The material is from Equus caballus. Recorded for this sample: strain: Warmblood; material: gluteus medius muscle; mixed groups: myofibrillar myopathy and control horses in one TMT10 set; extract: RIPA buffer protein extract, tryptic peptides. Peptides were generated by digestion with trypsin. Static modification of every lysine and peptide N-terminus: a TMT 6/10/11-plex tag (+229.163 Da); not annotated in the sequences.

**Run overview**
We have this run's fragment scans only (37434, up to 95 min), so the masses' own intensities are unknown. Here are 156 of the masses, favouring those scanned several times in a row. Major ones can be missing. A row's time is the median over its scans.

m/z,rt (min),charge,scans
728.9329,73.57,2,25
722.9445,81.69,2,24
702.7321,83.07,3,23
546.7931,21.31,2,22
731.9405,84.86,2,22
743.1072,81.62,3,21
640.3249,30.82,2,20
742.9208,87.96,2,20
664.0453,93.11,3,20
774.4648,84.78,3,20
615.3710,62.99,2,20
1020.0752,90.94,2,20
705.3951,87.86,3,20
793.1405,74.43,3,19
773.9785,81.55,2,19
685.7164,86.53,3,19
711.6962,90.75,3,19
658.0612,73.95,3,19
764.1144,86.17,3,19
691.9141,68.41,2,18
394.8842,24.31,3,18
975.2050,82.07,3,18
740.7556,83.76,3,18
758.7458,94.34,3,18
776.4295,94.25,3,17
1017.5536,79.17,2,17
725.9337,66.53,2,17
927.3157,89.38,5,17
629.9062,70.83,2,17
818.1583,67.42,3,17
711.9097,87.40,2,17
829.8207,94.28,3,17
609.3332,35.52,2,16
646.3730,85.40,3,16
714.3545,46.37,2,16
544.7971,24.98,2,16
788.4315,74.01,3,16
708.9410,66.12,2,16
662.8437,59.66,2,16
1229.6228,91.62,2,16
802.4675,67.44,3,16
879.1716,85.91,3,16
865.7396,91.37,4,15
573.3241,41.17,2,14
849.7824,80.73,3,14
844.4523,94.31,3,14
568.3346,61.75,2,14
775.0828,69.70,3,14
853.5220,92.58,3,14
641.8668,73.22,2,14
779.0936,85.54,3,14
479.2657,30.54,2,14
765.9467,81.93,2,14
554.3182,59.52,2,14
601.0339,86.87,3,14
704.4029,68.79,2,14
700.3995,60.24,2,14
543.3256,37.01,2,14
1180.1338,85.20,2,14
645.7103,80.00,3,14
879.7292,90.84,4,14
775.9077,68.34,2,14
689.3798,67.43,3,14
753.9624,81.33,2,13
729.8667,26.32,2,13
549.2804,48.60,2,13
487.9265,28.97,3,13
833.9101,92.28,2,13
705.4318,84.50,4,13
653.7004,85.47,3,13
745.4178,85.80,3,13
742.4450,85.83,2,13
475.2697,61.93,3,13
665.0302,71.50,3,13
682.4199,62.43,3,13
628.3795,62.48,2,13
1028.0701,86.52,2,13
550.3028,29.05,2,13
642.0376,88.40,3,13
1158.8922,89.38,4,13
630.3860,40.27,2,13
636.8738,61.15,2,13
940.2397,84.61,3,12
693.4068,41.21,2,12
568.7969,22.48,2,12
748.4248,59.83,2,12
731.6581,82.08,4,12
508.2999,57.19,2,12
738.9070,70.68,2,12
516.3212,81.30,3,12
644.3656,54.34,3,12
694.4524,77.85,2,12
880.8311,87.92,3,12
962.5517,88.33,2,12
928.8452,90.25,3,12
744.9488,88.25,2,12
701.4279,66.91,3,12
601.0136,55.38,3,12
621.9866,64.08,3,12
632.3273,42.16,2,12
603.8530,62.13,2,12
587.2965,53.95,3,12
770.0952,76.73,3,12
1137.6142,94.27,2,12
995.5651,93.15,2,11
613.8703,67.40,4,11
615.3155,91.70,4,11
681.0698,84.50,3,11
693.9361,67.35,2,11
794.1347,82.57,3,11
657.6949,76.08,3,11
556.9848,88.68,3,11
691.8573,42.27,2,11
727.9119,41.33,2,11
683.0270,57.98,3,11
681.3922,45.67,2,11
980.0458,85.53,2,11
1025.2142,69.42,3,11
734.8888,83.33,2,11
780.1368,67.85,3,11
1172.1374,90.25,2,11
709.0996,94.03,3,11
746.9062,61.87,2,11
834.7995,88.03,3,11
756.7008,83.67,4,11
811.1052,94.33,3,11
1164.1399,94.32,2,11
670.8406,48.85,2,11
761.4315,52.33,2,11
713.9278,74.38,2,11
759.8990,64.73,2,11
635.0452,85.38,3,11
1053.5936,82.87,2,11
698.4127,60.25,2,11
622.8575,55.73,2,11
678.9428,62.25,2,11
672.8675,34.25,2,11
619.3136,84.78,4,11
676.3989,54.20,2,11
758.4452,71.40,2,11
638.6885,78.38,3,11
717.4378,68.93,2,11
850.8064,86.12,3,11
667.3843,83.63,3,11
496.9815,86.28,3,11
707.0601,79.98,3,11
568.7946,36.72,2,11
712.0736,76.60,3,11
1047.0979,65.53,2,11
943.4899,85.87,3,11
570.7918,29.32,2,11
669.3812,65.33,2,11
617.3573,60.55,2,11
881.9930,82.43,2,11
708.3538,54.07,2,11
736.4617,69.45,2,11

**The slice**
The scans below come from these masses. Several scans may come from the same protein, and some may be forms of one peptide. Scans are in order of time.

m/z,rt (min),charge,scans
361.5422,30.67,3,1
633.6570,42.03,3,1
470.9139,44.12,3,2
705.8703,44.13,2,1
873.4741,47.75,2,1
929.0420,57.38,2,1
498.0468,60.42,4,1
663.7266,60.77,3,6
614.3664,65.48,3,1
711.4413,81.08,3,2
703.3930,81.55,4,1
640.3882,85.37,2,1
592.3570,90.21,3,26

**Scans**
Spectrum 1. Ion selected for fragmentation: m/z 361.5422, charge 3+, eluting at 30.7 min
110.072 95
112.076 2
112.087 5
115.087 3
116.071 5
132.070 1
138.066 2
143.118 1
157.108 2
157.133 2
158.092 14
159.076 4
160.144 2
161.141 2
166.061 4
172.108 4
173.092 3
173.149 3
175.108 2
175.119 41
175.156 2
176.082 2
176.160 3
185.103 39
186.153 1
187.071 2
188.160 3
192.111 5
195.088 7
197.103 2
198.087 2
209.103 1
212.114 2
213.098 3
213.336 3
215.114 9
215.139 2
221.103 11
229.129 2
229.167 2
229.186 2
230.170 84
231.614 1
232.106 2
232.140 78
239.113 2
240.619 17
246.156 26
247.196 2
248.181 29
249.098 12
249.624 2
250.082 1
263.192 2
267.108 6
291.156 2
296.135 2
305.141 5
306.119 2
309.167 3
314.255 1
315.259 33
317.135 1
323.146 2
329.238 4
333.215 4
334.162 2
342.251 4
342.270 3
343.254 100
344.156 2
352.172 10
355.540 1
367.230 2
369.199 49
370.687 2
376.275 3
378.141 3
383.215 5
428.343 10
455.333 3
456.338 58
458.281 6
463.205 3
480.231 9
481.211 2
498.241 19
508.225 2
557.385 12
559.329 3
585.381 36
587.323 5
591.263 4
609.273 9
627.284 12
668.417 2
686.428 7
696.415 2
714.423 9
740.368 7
Peptide candidates:
1. LLEEHGR - 99%
From: Multifunctional fusion protein (ALDH4A1, A0A9L0TI01)
Assignments: b1 at 343.254, immonium H at 110.072, cleaved tag at 230.170, y2 at 232.140, b2 at 456.338, y3 at 369.199, y1 at 175.119, y3(2+) at 185.103, b3 at 585.381, a1 at 315.259, y4 at 498.241, y4-H2O(2+) at 240.619, y1-NH3 at 158.092, int EH-H2O at 249.098, a3 at 557.385, y5 at 627.284, a2 at 428.343, y3-NH3 at 352.172, y4-H2O at 480.231, b4 at 714.423, y2-NH3 at 215.114, y5-H2O at 609.273, int HG at 195.088, a4 at 686.428, y6 at 740.368, int EH at 267.108, immonium R-NH3 at 112.087, y5-H2O(2+) at 305.141, y1-H2O at 157.108, y6(2+) at 370.687, y4(2+) at 249.624, int EH-CO at 239.113, b4-H2O at 696.415, y4-NH3 at 481.211, p-H2O(3+) at 355.540

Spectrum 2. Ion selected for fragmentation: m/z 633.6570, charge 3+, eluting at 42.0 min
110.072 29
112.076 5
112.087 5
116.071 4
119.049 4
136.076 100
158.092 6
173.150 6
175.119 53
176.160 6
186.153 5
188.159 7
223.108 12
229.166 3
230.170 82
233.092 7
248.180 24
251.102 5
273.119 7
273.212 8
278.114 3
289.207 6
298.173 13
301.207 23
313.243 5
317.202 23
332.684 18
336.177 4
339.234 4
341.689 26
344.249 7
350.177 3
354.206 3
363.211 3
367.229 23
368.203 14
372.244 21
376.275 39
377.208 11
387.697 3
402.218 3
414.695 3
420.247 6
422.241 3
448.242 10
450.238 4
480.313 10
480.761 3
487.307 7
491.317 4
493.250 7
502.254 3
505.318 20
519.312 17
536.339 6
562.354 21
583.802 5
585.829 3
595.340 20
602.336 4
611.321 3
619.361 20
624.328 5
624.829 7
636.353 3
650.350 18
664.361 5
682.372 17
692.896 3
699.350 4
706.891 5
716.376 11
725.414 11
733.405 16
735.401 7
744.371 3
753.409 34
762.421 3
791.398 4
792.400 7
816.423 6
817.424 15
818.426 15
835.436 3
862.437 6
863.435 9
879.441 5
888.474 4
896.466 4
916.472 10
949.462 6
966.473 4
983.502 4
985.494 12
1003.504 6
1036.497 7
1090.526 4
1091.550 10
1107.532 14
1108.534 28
Peptide candidates:
1. HIDSAYSYNNEK - 99%
From: Aldo-keto reductase family 1 member C23-like protein (PGFS, Q6W8P9)
Assignments: immonium Y at 136.076, cleaved tag at 230.170, y1 at 376.275, b5 at 753.409, immonium H at 110.072, b4(2+) at 341.689, b1 at 367.229, y3 at 619.361, b3 at 595.340, y2 at 505.318, b4-H2O(2+) at 332.684, b4 at 682.372, y4 at 733.405, b5-H2O(2+) at 368.203, b3(2+) at 298.173, b7-H2O at 985.494, int YS-CO at 223.108, y4-NH3 at 716.376, b5(2+) at 377.208, a5 at 725.414, b2 at 480.313, b6 at 916.472, b5-H2O at 735.401, int YS-H2O at 233.092, b7-H2O(2+) at 493.250, y2-H2O at 487.307, b7 at 1003.504, b4-H2O at 664.361, int YS at 251.102, y5-NH3 at 879.441, y6-NH3 at 966.473, a6 at 888.474, y5 at 896.466, y3-NH3 at 602.336, y6 at 983.502, a1 at 339.234, b7(2+) at 502.254, int YN at 278.114

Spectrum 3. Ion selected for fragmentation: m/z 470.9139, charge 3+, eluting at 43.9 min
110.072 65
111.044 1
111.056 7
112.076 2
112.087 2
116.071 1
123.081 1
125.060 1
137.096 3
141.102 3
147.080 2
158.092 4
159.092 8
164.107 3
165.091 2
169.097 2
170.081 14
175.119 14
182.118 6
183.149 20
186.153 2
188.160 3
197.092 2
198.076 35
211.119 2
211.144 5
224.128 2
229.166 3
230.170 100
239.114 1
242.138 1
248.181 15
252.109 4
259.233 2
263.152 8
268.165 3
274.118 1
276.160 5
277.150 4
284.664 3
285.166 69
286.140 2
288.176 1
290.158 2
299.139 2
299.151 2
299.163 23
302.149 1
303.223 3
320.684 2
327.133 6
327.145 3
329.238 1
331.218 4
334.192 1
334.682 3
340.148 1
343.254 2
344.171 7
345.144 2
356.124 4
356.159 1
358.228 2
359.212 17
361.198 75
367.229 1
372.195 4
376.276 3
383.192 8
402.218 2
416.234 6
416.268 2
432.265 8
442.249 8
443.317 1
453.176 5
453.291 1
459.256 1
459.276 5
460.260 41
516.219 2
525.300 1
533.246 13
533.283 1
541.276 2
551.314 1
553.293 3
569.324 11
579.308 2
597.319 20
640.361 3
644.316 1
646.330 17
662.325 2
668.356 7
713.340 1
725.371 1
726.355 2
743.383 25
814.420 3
Peptide candidates:
1. ETHAPLGDWR - 99%
From: Multifunctional fusion protein (ALDH4A1, A0A9L0TI01)
Assignments: cleaved tag at 230.170, y2 at 361.198, immonium H at 110.072, b2 at 460.260, y6 at 743.383, b3(2+) at 299.163, int PL-CO at 183.149, b3 at 597.319, b1 at 359.212, y5 at 646.330, y1 at 175.119, y4 at 533.246, a3 at 569.324, int PLGD at 383.192, immonium W at 159.092, a2 at 432.265, b2-H2O at 442.249, y2-NH3 at 344.171, b4 at 668.356, int PL at 211.144, a1 at 331.218, y6(2+) at 372.195, y1-NH3 at 158.092, b4(2+) at 334.682, a4 at 640.361, y7 at 814.420, int PLG at 268.165, int AP-CO at 141.102, b3-H2O(2+) at 290.158, b3-H2O at 579.308, y6-NH3 at 726.355, y4-NH3 at 516.219, int AP at 169.097, immonium R-NH3 at 112.087, int LGD at 286.140, int TH-CO at 211.119, y6-H2O at 725.371, int TH at 239.114, b7-H2O(2+) at 459.256

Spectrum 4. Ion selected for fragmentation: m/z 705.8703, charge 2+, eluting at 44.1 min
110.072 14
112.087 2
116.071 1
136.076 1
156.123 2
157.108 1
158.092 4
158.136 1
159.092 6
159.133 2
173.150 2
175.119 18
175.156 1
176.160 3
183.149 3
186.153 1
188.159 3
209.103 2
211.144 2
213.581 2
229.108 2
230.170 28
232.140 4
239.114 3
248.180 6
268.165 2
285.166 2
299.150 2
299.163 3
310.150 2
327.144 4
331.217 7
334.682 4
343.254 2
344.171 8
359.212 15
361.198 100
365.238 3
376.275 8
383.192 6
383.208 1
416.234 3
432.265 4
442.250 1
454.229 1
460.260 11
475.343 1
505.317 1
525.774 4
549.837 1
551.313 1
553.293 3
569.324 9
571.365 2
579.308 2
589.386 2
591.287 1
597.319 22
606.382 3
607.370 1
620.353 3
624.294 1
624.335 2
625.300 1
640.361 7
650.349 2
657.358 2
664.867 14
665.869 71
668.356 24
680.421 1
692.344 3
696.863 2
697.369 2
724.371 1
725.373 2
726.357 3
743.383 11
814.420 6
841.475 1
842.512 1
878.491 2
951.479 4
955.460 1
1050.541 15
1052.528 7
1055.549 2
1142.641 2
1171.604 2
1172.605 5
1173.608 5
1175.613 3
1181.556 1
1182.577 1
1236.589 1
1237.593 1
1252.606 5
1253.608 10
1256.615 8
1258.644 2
The same neutral mass as scan 3, at another charge and at about the same time. Recurring here: scan 3's b1, b2, b3, b4, y1, y2, y6 and y7.
Peptide candidates:
1. ETHAPLGDWR - 99%
From: Multifunctional fusion protein (ALDH4A1, A0A9L0TI01)
Assignments: y2 at 361.198, cleaved tag at 230.170, b4 at 668.356, b3 at 597.319, y1 at 175.119, b1 at 359.212, b8 at 1050.541, immonium H at 110.072, b2 at 460.260, y6 at 743.383, a3 at 569.324, y2-NH3 at 344.171, a1 at 331.217, y9 at 1052.528, a4 at 640.361, int PLGD at 383.192, immonium W at 159.092, y7 at 814.420, y8 at 951.479, a2 at 432.265, y1-NH3 at 158.092, b8(2+) at 525.774, y6-NH3 at 726.357, int TH at 239.114, int PL-CO at 183.149, int THA at 310.150, int HA at 209.103, int PL at 211.144, b4-H2O at 650.349, y6-H2O at 725.373, immonium R-NH3 at 112.087, p-H2O(2+) M+1 at 697.369, b3-H2O at 579.308, int PLG at 268.165, p-H2O(2+) at 696.863, b6 at 878.491, y1-H2O at 157.108, b5(2+) at 383.208, b2-H2O at 442.250

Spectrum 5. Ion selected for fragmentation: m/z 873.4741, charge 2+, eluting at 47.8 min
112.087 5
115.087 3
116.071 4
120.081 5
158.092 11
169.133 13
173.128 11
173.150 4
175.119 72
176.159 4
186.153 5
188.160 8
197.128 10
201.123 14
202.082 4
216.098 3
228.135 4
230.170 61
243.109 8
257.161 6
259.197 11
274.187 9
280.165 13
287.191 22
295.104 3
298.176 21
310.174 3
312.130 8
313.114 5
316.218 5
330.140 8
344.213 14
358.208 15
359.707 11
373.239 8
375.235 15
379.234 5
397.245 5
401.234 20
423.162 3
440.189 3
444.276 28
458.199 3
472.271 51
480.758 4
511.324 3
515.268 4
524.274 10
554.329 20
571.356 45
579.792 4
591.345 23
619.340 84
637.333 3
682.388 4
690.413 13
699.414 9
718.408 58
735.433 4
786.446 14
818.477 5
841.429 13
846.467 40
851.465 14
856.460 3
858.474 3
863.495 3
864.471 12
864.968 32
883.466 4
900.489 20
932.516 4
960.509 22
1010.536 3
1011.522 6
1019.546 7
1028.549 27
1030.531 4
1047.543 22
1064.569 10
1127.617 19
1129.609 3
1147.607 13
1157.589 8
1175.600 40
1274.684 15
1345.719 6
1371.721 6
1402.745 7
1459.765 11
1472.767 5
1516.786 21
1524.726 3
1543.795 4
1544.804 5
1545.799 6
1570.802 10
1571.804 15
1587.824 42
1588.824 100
Peptide candidates:
1. GGGAFVQNSQPVTVR - 99%
From: Kinesin-like protein (KIF5B, A0A9L0RR41)
Assignments: b5 at 619.340, y1 at 175.119, cleaved tag at 230.170, b6 at 718.408, b4 at 472.271, y5 at 571.356, b7 at 846.467, b10 at 1175.600, p-NH3(2+) at 864.968, a4 at 444.276, y9 at 1028.549, a5 at 591.345, b1 at 287.191, b8 at 960.509, b9 at 1047.543, int PVT at 298.176, y8 at 900.489, b3 at 401.234, y5-NH3 at 554.329, y10 at 1127.617, y11 at 1274.684, y3-NH3 at 358.208, y3 at 375.235, int VT at 201.123, b2 at 344.213, y7 at 786.446, a6 at 690.413, int PVT-H2O at 280.165, a10 at 1147.607, int PV-CO at 169.133, p-H2O(2+) at 864.471, y14 at 1459.765, int VT-CO at 173.128, y1-NH3 at 158.092, a1 at 259.197, int PV at 197.128, y2 at 274.187, y6 at 699.414, int QNS at 330.140, int QNS-H2O at 312.130, a3 at 373.239, b10-H2O at 1157.589, int QN at 243.109, y13 at 1402.745, a9 at 1019.546, y9-NH3 at 1011.522, y2-NH3 at 257.161, y12 at 1345.719, b12 at 1371.721, a2 at 316.218, int PVTV at 397.245, immonium F at 120.081, immonium R-NH3 at 112.087, b13 at 1472.767, a7 at 818.477, y8-NH3 at 883.466, y6-NH3 at 682.388, a8 at 932.516, int NS at 202.082, int VQ at 228.135, int QNSQ at 458.199, y9-H2O at 1010.536, int SQ at 216.098

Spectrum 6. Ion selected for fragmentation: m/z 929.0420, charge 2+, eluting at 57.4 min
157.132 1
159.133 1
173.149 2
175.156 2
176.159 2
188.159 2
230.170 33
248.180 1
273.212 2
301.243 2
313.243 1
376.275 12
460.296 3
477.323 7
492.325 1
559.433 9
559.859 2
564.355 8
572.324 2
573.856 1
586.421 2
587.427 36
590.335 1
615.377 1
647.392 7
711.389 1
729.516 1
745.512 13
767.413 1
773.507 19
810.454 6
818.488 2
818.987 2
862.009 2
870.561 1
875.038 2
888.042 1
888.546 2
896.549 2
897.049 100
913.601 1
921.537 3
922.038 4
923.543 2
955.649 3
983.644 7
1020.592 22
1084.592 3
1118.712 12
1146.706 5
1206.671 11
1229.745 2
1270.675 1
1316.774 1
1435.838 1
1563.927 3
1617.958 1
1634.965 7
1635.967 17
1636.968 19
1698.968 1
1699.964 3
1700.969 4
Peptide candidates:
1. KWPLYM(ox)STK - 99%
From: Isocitrate dehydrogenase [NADP] (IDH2, A0A5F5PUT8)
Assignments: p-CH4SO(2+) at 897.049, b1 at 587.427, cleaved tag at 230.170, y7-CH4SO at 1020.592, b2 at 773.507, a2 at 745.512, a5 at 1118.712, y1 at 376.275, y8-CH4SO at 1206.671, a1 at 559.433, y3 at 564.355, y2 at 477.323, y4-CH4SO at 647.392, b4 at 983.644, y5-CH4SO at 810.454, b5 at 1146.706, y7 at 1084.592, a4 at 955.649, y2-NH3 at 460.296, b6-CH4SO at 1229.745, y6-CH4SO at 923.543, y8 at 1270.675, b4(2+) at 492.325, y4 at 711.389, b3 at 870.561, b5(2+) at 573.856, b7-CH4SO at 1316.774

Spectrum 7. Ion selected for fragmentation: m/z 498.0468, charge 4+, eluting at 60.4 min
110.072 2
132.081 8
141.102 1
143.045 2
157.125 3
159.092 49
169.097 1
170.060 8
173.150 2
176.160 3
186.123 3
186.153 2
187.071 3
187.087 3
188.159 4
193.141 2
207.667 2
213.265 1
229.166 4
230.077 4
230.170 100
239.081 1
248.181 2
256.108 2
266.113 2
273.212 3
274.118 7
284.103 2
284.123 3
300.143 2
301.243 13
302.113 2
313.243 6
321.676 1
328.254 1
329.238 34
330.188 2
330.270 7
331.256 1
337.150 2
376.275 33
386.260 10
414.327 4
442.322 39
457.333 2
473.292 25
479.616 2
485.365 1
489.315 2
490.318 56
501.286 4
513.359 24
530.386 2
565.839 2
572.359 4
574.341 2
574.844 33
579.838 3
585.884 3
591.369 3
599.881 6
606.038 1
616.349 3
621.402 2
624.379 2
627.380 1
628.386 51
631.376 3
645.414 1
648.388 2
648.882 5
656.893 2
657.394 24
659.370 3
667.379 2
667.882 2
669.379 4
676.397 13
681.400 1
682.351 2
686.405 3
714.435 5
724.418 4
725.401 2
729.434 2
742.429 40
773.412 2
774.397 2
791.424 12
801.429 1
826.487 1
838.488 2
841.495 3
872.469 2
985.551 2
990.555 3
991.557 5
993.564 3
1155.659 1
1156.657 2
Peptide candidates:
1. VIADNVKDWNK - 99%
From: Triosephosphate isomerase (TPI1, F6TZS9)
Assignments: cleaved tag at 230.170, y2 at 490.318, b4 at 628.386, immonium W at 159.092, b5 at 742.429, b2 at 442.322, b1 at 329.238, y5(2+) at 574.844, y1 at 376.275, y2-NH3 at 473.292, b3 at 513.359, b8(2+) at 657.394, y3 at 676.397, a1 at 301.243, y4 at 791.424, int DW-CO at 274.118, b7(2+) at 599.881, a5 at 714.435, b8-NH3(2+) at 648.882, int DN at 230.077, b5-H2O at 724.418, a2 at 414.327, int VKD at 572.359, int DNVK at 686.405, y3-NH3 at 659.370, int AD at 187.071, b6 at 841.495, b7-NH3(2+) at 591.369, y5-H2O(2+) at 565.839, y4-NH3 at 774.397, y4-H2O at 773.412, y6(2+) at 624.379, y3-NH3(2+) at 330.188, int DW at 302.113, b5-NH3 at 725.401, int VK at 457.333, b8-H2O(2+) at 648.388, a3 at 485.365, y7(2+) at 681.400

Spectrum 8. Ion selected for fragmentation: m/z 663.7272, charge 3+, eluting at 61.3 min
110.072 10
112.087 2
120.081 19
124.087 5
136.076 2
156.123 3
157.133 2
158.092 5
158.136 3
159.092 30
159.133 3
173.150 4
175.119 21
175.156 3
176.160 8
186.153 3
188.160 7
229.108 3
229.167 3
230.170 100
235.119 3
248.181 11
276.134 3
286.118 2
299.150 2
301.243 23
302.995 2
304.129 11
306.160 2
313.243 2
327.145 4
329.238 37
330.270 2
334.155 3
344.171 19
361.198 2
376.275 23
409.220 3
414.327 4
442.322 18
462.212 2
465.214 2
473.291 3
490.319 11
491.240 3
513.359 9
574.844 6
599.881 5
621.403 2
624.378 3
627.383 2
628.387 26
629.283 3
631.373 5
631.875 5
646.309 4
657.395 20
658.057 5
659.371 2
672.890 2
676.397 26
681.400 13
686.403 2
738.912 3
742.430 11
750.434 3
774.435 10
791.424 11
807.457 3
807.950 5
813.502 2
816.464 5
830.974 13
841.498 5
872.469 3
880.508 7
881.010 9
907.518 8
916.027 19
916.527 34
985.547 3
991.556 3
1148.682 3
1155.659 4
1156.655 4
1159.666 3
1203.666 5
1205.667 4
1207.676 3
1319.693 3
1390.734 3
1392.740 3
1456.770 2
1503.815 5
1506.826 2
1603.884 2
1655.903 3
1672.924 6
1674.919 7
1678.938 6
Same neutral mass as scan 7, at another charge. The peaks in common include scan 7's b8(2+), y1, y2, y3, y4, y5(2+), y6(2+) and y7(2+).
Peptide candidates:
1. VIADNVKDWNK - 99%
From: Triosephosphate isomerase (TPI1, F6TZS9)
Assignments: cleaved tag at 230.170, b1 at 329.238, immonium W at 159.092, b4 at 628.387, y3 at 676.397, y1 at 376.275, a1 at 301.243, b8(2+) at 657.395, b2 at 442.322, y7(2+) at 681.400, y10(2+) at 830.974, y4 at 791.424, y2 at 490.319, b5 at 742.430, y9(2+) at 774.435, b3 at 513.359, y5(2+) at 574.844, b6 at 841.498, b7(2+) at 599.881, b10(2+) M+1 at 807.950, p-NH3(3+) at 658.057, a2 at 414.327, y5 at 1148.682, y2-NH3 at 473.291, b9(2+) at 750.434, y8(2+) at 738.912, b10(2+) at 807.457, y6(2+) at 624.378, int DNVK at 686.403, y3-NH3 at 659.371, y7-NH3(2+) at 672.890, a6 at 813.502

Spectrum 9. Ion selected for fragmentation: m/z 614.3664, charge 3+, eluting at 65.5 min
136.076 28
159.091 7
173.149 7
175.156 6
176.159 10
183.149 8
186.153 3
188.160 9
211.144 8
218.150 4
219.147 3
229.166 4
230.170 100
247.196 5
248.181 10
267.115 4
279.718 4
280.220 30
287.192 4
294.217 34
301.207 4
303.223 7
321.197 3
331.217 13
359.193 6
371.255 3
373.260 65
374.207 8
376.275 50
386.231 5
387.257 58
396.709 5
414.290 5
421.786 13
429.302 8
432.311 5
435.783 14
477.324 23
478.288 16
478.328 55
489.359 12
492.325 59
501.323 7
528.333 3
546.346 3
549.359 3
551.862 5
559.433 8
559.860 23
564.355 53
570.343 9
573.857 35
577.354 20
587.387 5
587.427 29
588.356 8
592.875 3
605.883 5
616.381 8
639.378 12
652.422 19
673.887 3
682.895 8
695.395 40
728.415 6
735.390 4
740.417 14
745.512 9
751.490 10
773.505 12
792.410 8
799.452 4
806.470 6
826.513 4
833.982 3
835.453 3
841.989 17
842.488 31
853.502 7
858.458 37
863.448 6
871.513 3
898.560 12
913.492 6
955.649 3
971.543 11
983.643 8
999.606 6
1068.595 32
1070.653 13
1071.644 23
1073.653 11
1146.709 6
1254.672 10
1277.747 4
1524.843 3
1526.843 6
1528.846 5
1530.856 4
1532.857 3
Against scan 6, this peptide measures about 15.99 Da lighter. Shared peaks include scan 6's b2, b4, b4(2+), b5, b5(2+), y1, y2 and y3. Moved by the same mass: scan 6's y4 to 695.395, y7 to 1068.595, y8 to 1254.672.
Peptide candidates:
1. KWPLYMSTK - 99%
From: Isocitrate dehydrogenase [NADP] (IDH2, A0A5F5PUT8)
Assignments: cleaved tag at 230.170, b4(2+) at 492.325, b2(2+) at 387.257, y3 at 564.355, y1 at 376.275, y4 at 695.395, y5 at 858.458, b5(2+) at 573.857, b1(2+) at 294.217, y7 at 1068.595, b1 at 587.427, immonium Y at 136.076, y2 at 477.324, b3(2+) at 435.783, b6(2+) at 639.378, b2 at 773.505, y6 at 971.543, y8 at 1254.672, a2 at 745.512, b7(2+) at 682.895, b4 at 983.643, int PL at 211.144, int PL-CO at 183.149, a1 at 559.433, int PLY at 374.207, immonium W at 159.091, b5 at 1146.709, b6 at 1277.747, a4 at 955.649, b7-H2O(2+) at 673.887, y3-H2O at 546.346

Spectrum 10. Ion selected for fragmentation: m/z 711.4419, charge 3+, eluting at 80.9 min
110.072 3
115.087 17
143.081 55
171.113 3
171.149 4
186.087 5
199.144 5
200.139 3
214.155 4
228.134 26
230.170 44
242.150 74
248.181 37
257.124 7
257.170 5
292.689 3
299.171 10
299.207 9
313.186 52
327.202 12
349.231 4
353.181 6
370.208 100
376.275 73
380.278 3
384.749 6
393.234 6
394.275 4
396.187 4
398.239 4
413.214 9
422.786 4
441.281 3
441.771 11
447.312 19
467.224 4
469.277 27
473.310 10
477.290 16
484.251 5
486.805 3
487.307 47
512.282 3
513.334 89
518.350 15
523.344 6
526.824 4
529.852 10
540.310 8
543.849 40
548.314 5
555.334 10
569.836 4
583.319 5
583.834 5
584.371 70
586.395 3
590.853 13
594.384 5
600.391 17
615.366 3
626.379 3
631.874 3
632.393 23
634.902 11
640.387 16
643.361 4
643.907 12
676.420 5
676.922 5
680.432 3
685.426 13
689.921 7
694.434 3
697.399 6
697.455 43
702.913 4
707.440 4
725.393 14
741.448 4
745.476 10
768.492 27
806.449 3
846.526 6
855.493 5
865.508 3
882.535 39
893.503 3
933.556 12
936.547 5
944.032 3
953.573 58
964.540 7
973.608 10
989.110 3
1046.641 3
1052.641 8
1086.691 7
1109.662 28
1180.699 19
Peptide candidates:
1. KSLGELISTLNAAK - 99%
From: Triosephosphate isomerase (TPI1, F6TZS9)
Assignments: int LNAA at 370.208, y1 at 376.275, b5(2+) at 487.307, cleaved tag at 230.170, b6(2+) at 543.849, y4 at 632.393, y2 at 447.312, b7(2+) at 600.391, y3 at 518.350, b9-H2O(2+) at 685.426, b8(2+) at 643.907, y7 at 933.556, b8-H2O(2+) at 634.902, int LNA at 299.171, b5 at 973.608, y5 at 745.476, b6 at 1086.691, int NAA at 257.124, y6 at 846.526, b3(2+) at 394.275, b4(2+) at 422.786, b9(2+) at 694.434, y8 at 1046.641, y4-NH3 at 615.366

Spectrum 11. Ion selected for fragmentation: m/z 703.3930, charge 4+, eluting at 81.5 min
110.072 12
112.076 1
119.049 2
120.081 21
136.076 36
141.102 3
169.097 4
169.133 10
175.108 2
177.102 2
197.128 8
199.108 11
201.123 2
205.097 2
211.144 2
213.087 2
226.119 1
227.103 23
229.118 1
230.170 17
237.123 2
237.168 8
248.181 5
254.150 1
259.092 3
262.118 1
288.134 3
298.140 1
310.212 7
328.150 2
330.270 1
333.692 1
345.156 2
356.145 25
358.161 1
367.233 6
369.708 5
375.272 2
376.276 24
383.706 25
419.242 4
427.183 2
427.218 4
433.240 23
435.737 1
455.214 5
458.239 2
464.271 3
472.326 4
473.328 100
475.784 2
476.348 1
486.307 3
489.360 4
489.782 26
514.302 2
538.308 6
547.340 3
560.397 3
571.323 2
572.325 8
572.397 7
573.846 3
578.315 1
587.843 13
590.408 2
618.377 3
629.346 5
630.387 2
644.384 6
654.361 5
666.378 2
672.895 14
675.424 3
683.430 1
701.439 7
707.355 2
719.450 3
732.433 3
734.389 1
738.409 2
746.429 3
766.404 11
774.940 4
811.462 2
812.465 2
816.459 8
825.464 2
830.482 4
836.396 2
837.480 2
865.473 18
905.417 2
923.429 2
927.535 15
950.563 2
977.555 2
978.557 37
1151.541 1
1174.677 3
Peptide candidates:
1. LNDGHVIPVLGFGTYAPEEVPK - 99%
From: Aldo-keto reductase family 1 member C23-like protein (PGFS, Q6W8P9)
Assignments: y2 at 473.328, b7 at 978.557, immonium Y at 136.076, b7(2+) at 489.782, b5(2+) at 383.706, int PEE at 356.145, y1 at 376.276, b6(2+) at 433.240, int PE at 227.103, immonium F at 120.081, b6 at 865.473, cleaved tag at 230.170, y6 at 927.535, b11(2+) at 672.895, b9(2+) at 587.843, immonium H at 110.072, int PE-CO at 199.108, b5 at 766.404, int PV-CO at 169.133, int PV at 197.128, y2(2+) at 237.168, b3 at 572.325, b14-H2O(2+) at 816.459, y4 at 701.439, y3 at 572.397, int VIP at 310.212, b8(2+) at 538.308, b10(2+) at 644.384, int PVLG at 367.233, int PEEV at 455.214, b4 at 629.346, b13(2+) at 774.940, y5 at 830.482, int AP at 169.097, b9 at 1174.677, int EE at 259.092, y6(2+) at 464.271, int AP-CO at 141.102, b12(2+) at 746.429, int PVLGF at 514.302, b14(2+) at 825.464, a5 at 738.409, a6 at 837.480, int GF at 205.097, int PVLGFG at 571.323, int GF-CO at 177.102, int APEE at 427.183, a7 at 950.563, y5-H2O at 812.465, int EV-CO at 201.123, int IP at 211.144, int APE at 298.140, y4-H2O at 683.430, int GFG at 262.118, int EV at 229.118, int EEV at 358.161
Likely co-fragmented peptide: NAYEESLDQLETLK, 3+, precursor 704.38. Ions: y2 at 489.360, b3 at 578.315, y3 at 590.408, b4 at 707.355, y4 at 719.450, b5 at 836.396, b6 at 923.429, b8 at 1151.541

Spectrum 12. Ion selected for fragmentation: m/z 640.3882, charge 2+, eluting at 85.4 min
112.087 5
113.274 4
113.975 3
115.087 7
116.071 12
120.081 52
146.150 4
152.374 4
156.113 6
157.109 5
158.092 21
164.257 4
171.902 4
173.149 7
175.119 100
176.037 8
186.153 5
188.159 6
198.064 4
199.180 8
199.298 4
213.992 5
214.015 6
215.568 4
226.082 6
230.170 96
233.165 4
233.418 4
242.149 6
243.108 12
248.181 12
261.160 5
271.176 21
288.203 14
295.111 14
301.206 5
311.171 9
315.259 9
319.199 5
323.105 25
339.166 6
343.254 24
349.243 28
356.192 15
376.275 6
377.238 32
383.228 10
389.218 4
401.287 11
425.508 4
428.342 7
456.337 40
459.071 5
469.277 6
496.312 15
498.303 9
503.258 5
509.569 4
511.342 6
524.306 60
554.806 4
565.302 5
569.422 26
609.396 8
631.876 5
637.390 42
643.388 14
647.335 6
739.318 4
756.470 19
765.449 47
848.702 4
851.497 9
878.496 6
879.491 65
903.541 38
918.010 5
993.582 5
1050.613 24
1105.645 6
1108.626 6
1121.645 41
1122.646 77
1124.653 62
Peptide candidates:
1. FFIQNILR - 99%
From: Isoleucine--tRNA ligase, cytoplasmic (IARS1, A0A5F5PJ23)
Assignments: y1 at 175.119, cleaved tag at 230.170, b5 at 879.491, b2 at 524.306, immonium F at 120.081, b4 at 765.449, b3 at 637.390, y7 at 903.541, b1 at 377.238, a1 at 349.243, y1-NH3 at 158.092, y2-NH3 at 271.176, y6 at 756.470, int IQN at 356.192, a2 at 496.312, y2 at 288.203, y5 at 643.388, int QN at 243.108, y3 at 401.287, a5 at 851.497, y4-NH3 at 498.303, a3 at 609.396, int IQNI at 469.277, int IQ at 242.149, int FI at 261.160, int FIQN at 503.258, p-NH3(2+) at 631.876, y1-H2O at 157.109, immonium R-NH3 at 112.087, int FI-CO at 233.165, int FIQ at 389.218

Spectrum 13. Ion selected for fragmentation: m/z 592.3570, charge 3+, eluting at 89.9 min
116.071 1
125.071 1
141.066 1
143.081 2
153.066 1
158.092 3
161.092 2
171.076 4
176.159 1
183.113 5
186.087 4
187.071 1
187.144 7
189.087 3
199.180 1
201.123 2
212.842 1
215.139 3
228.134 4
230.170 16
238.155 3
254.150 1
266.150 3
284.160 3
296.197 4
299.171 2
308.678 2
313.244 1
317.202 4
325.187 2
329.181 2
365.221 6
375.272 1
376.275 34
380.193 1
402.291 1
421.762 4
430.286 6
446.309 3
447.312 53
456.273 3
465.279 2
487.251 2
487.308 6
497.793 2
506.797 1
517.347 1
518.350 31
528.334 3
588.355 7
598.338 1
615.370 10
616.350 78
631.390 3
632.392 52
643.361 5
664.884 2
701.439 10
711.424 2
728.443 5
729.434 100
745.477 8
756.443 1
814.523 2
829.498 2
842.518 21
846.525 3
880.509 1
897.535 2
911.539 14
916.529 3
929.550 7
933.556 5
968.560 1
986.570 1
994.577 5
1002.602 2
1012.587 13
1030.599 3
Compared with scan 10, this peptide measures about 357.25 Da lighter. Shared peaks include that scan's y1, y2, y3, y4, y5, y6 and y7. Shifted by that mass: scan 10's b5 to 616.350 (b4 here), b6 to 729.434 (b5 here).
Peptide candidates:
1. SLGELISTLNAAK - 99%
From: Triosephosphate isomerase (TPI1, F6TZS9)
Assignments: b5 at 729.434, b4 at 616.350, y2 at 447.312, y4 at 632.392, y1 at 376.275, y3 at 518.350, b6 at 842.518, cleaved tag at 230.170, b7-H2O at 911.539, b8-H2O at 1012.587, y4-NH3 at 615.370, a5 at 701.439, y5 at 745.477, b7 at 929.550, int TL-CO at 187.144, a4 at 588.355, b3 at 487.308, b2 at 430.286, y5-NH3 at 728.443, y7 at 933.556, int IS-H2O at 183.113, int LN at 228.134, int NA at 186.087, int ST-H2O at 171.076, b1 at 317.202, y7-NH3 at 916.529, b8 at 1030.599, y6 at 846.525, int NA-CO at 158.092, int ST at 189.087, int TL at 215.139, a6 at 814.523, int ST-CO at 161.092, y6-NH3 at 829.498, int AA at 143.081, y11-NH3(2+) at 664.884, int LNA at 299.171, b5-H2O at 711.424, a8 at 1002.602, int TLN at 329.181, int IS at 201.123, a2 at 402.291, b4-H2O at 598.338, int GE at 187.071

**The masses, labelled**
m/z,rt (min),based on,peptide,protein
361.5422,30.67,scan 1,LLEEHGR,ALDH4A1
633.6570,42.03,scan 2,HIDSAYSYNNEK,PGFS
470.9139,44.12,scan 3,ETHAPLGDWR,ALDH4A1
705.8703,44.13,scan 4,ETHAPLGDWR,ALDH4A1
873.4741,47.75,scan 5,GGGAFVQNSQPVTVR,KIF5B
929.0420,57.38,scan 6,KWPLYM(ox)STK,IDH2
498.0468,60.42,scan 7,VIADNVKDWNK,TPI1
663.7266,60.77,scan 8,VIADNVKDWNK,TPI1
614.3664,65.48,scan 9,KWPLYMSTK,IDH2
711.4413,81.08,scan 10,KSLGELISTLNAAK,TPI1
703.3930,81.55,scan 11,LNDGHVIPVLGFGTYAPEEVPK,PGFS
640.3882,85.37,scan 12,FFIQNILR,IARS1
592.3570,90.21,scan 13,SLGELISTLNAAK,TPI1

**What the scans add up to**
- Scans 1, 3 and 4: 2 peptides of Multifunctional fusion protein (ALDH4A1, A0A9L0TI01). These scans cover residues 390-396 and 571-580 of its 585 residues.
- Scans 2 and 11: 2 peptides of Aldo-keto reductase family 1 member C23-like protein (PGFS, Q6W8P9). These scans cover residues 10-31 and 48-59 of its 323 residues.
- Scans 7, 8, 10 and 13: 3 peptides of Triosephosphate isomerase (TPI1, F6TZS9). These scans cover residues 57-70 and 187-197 of its 286 residues.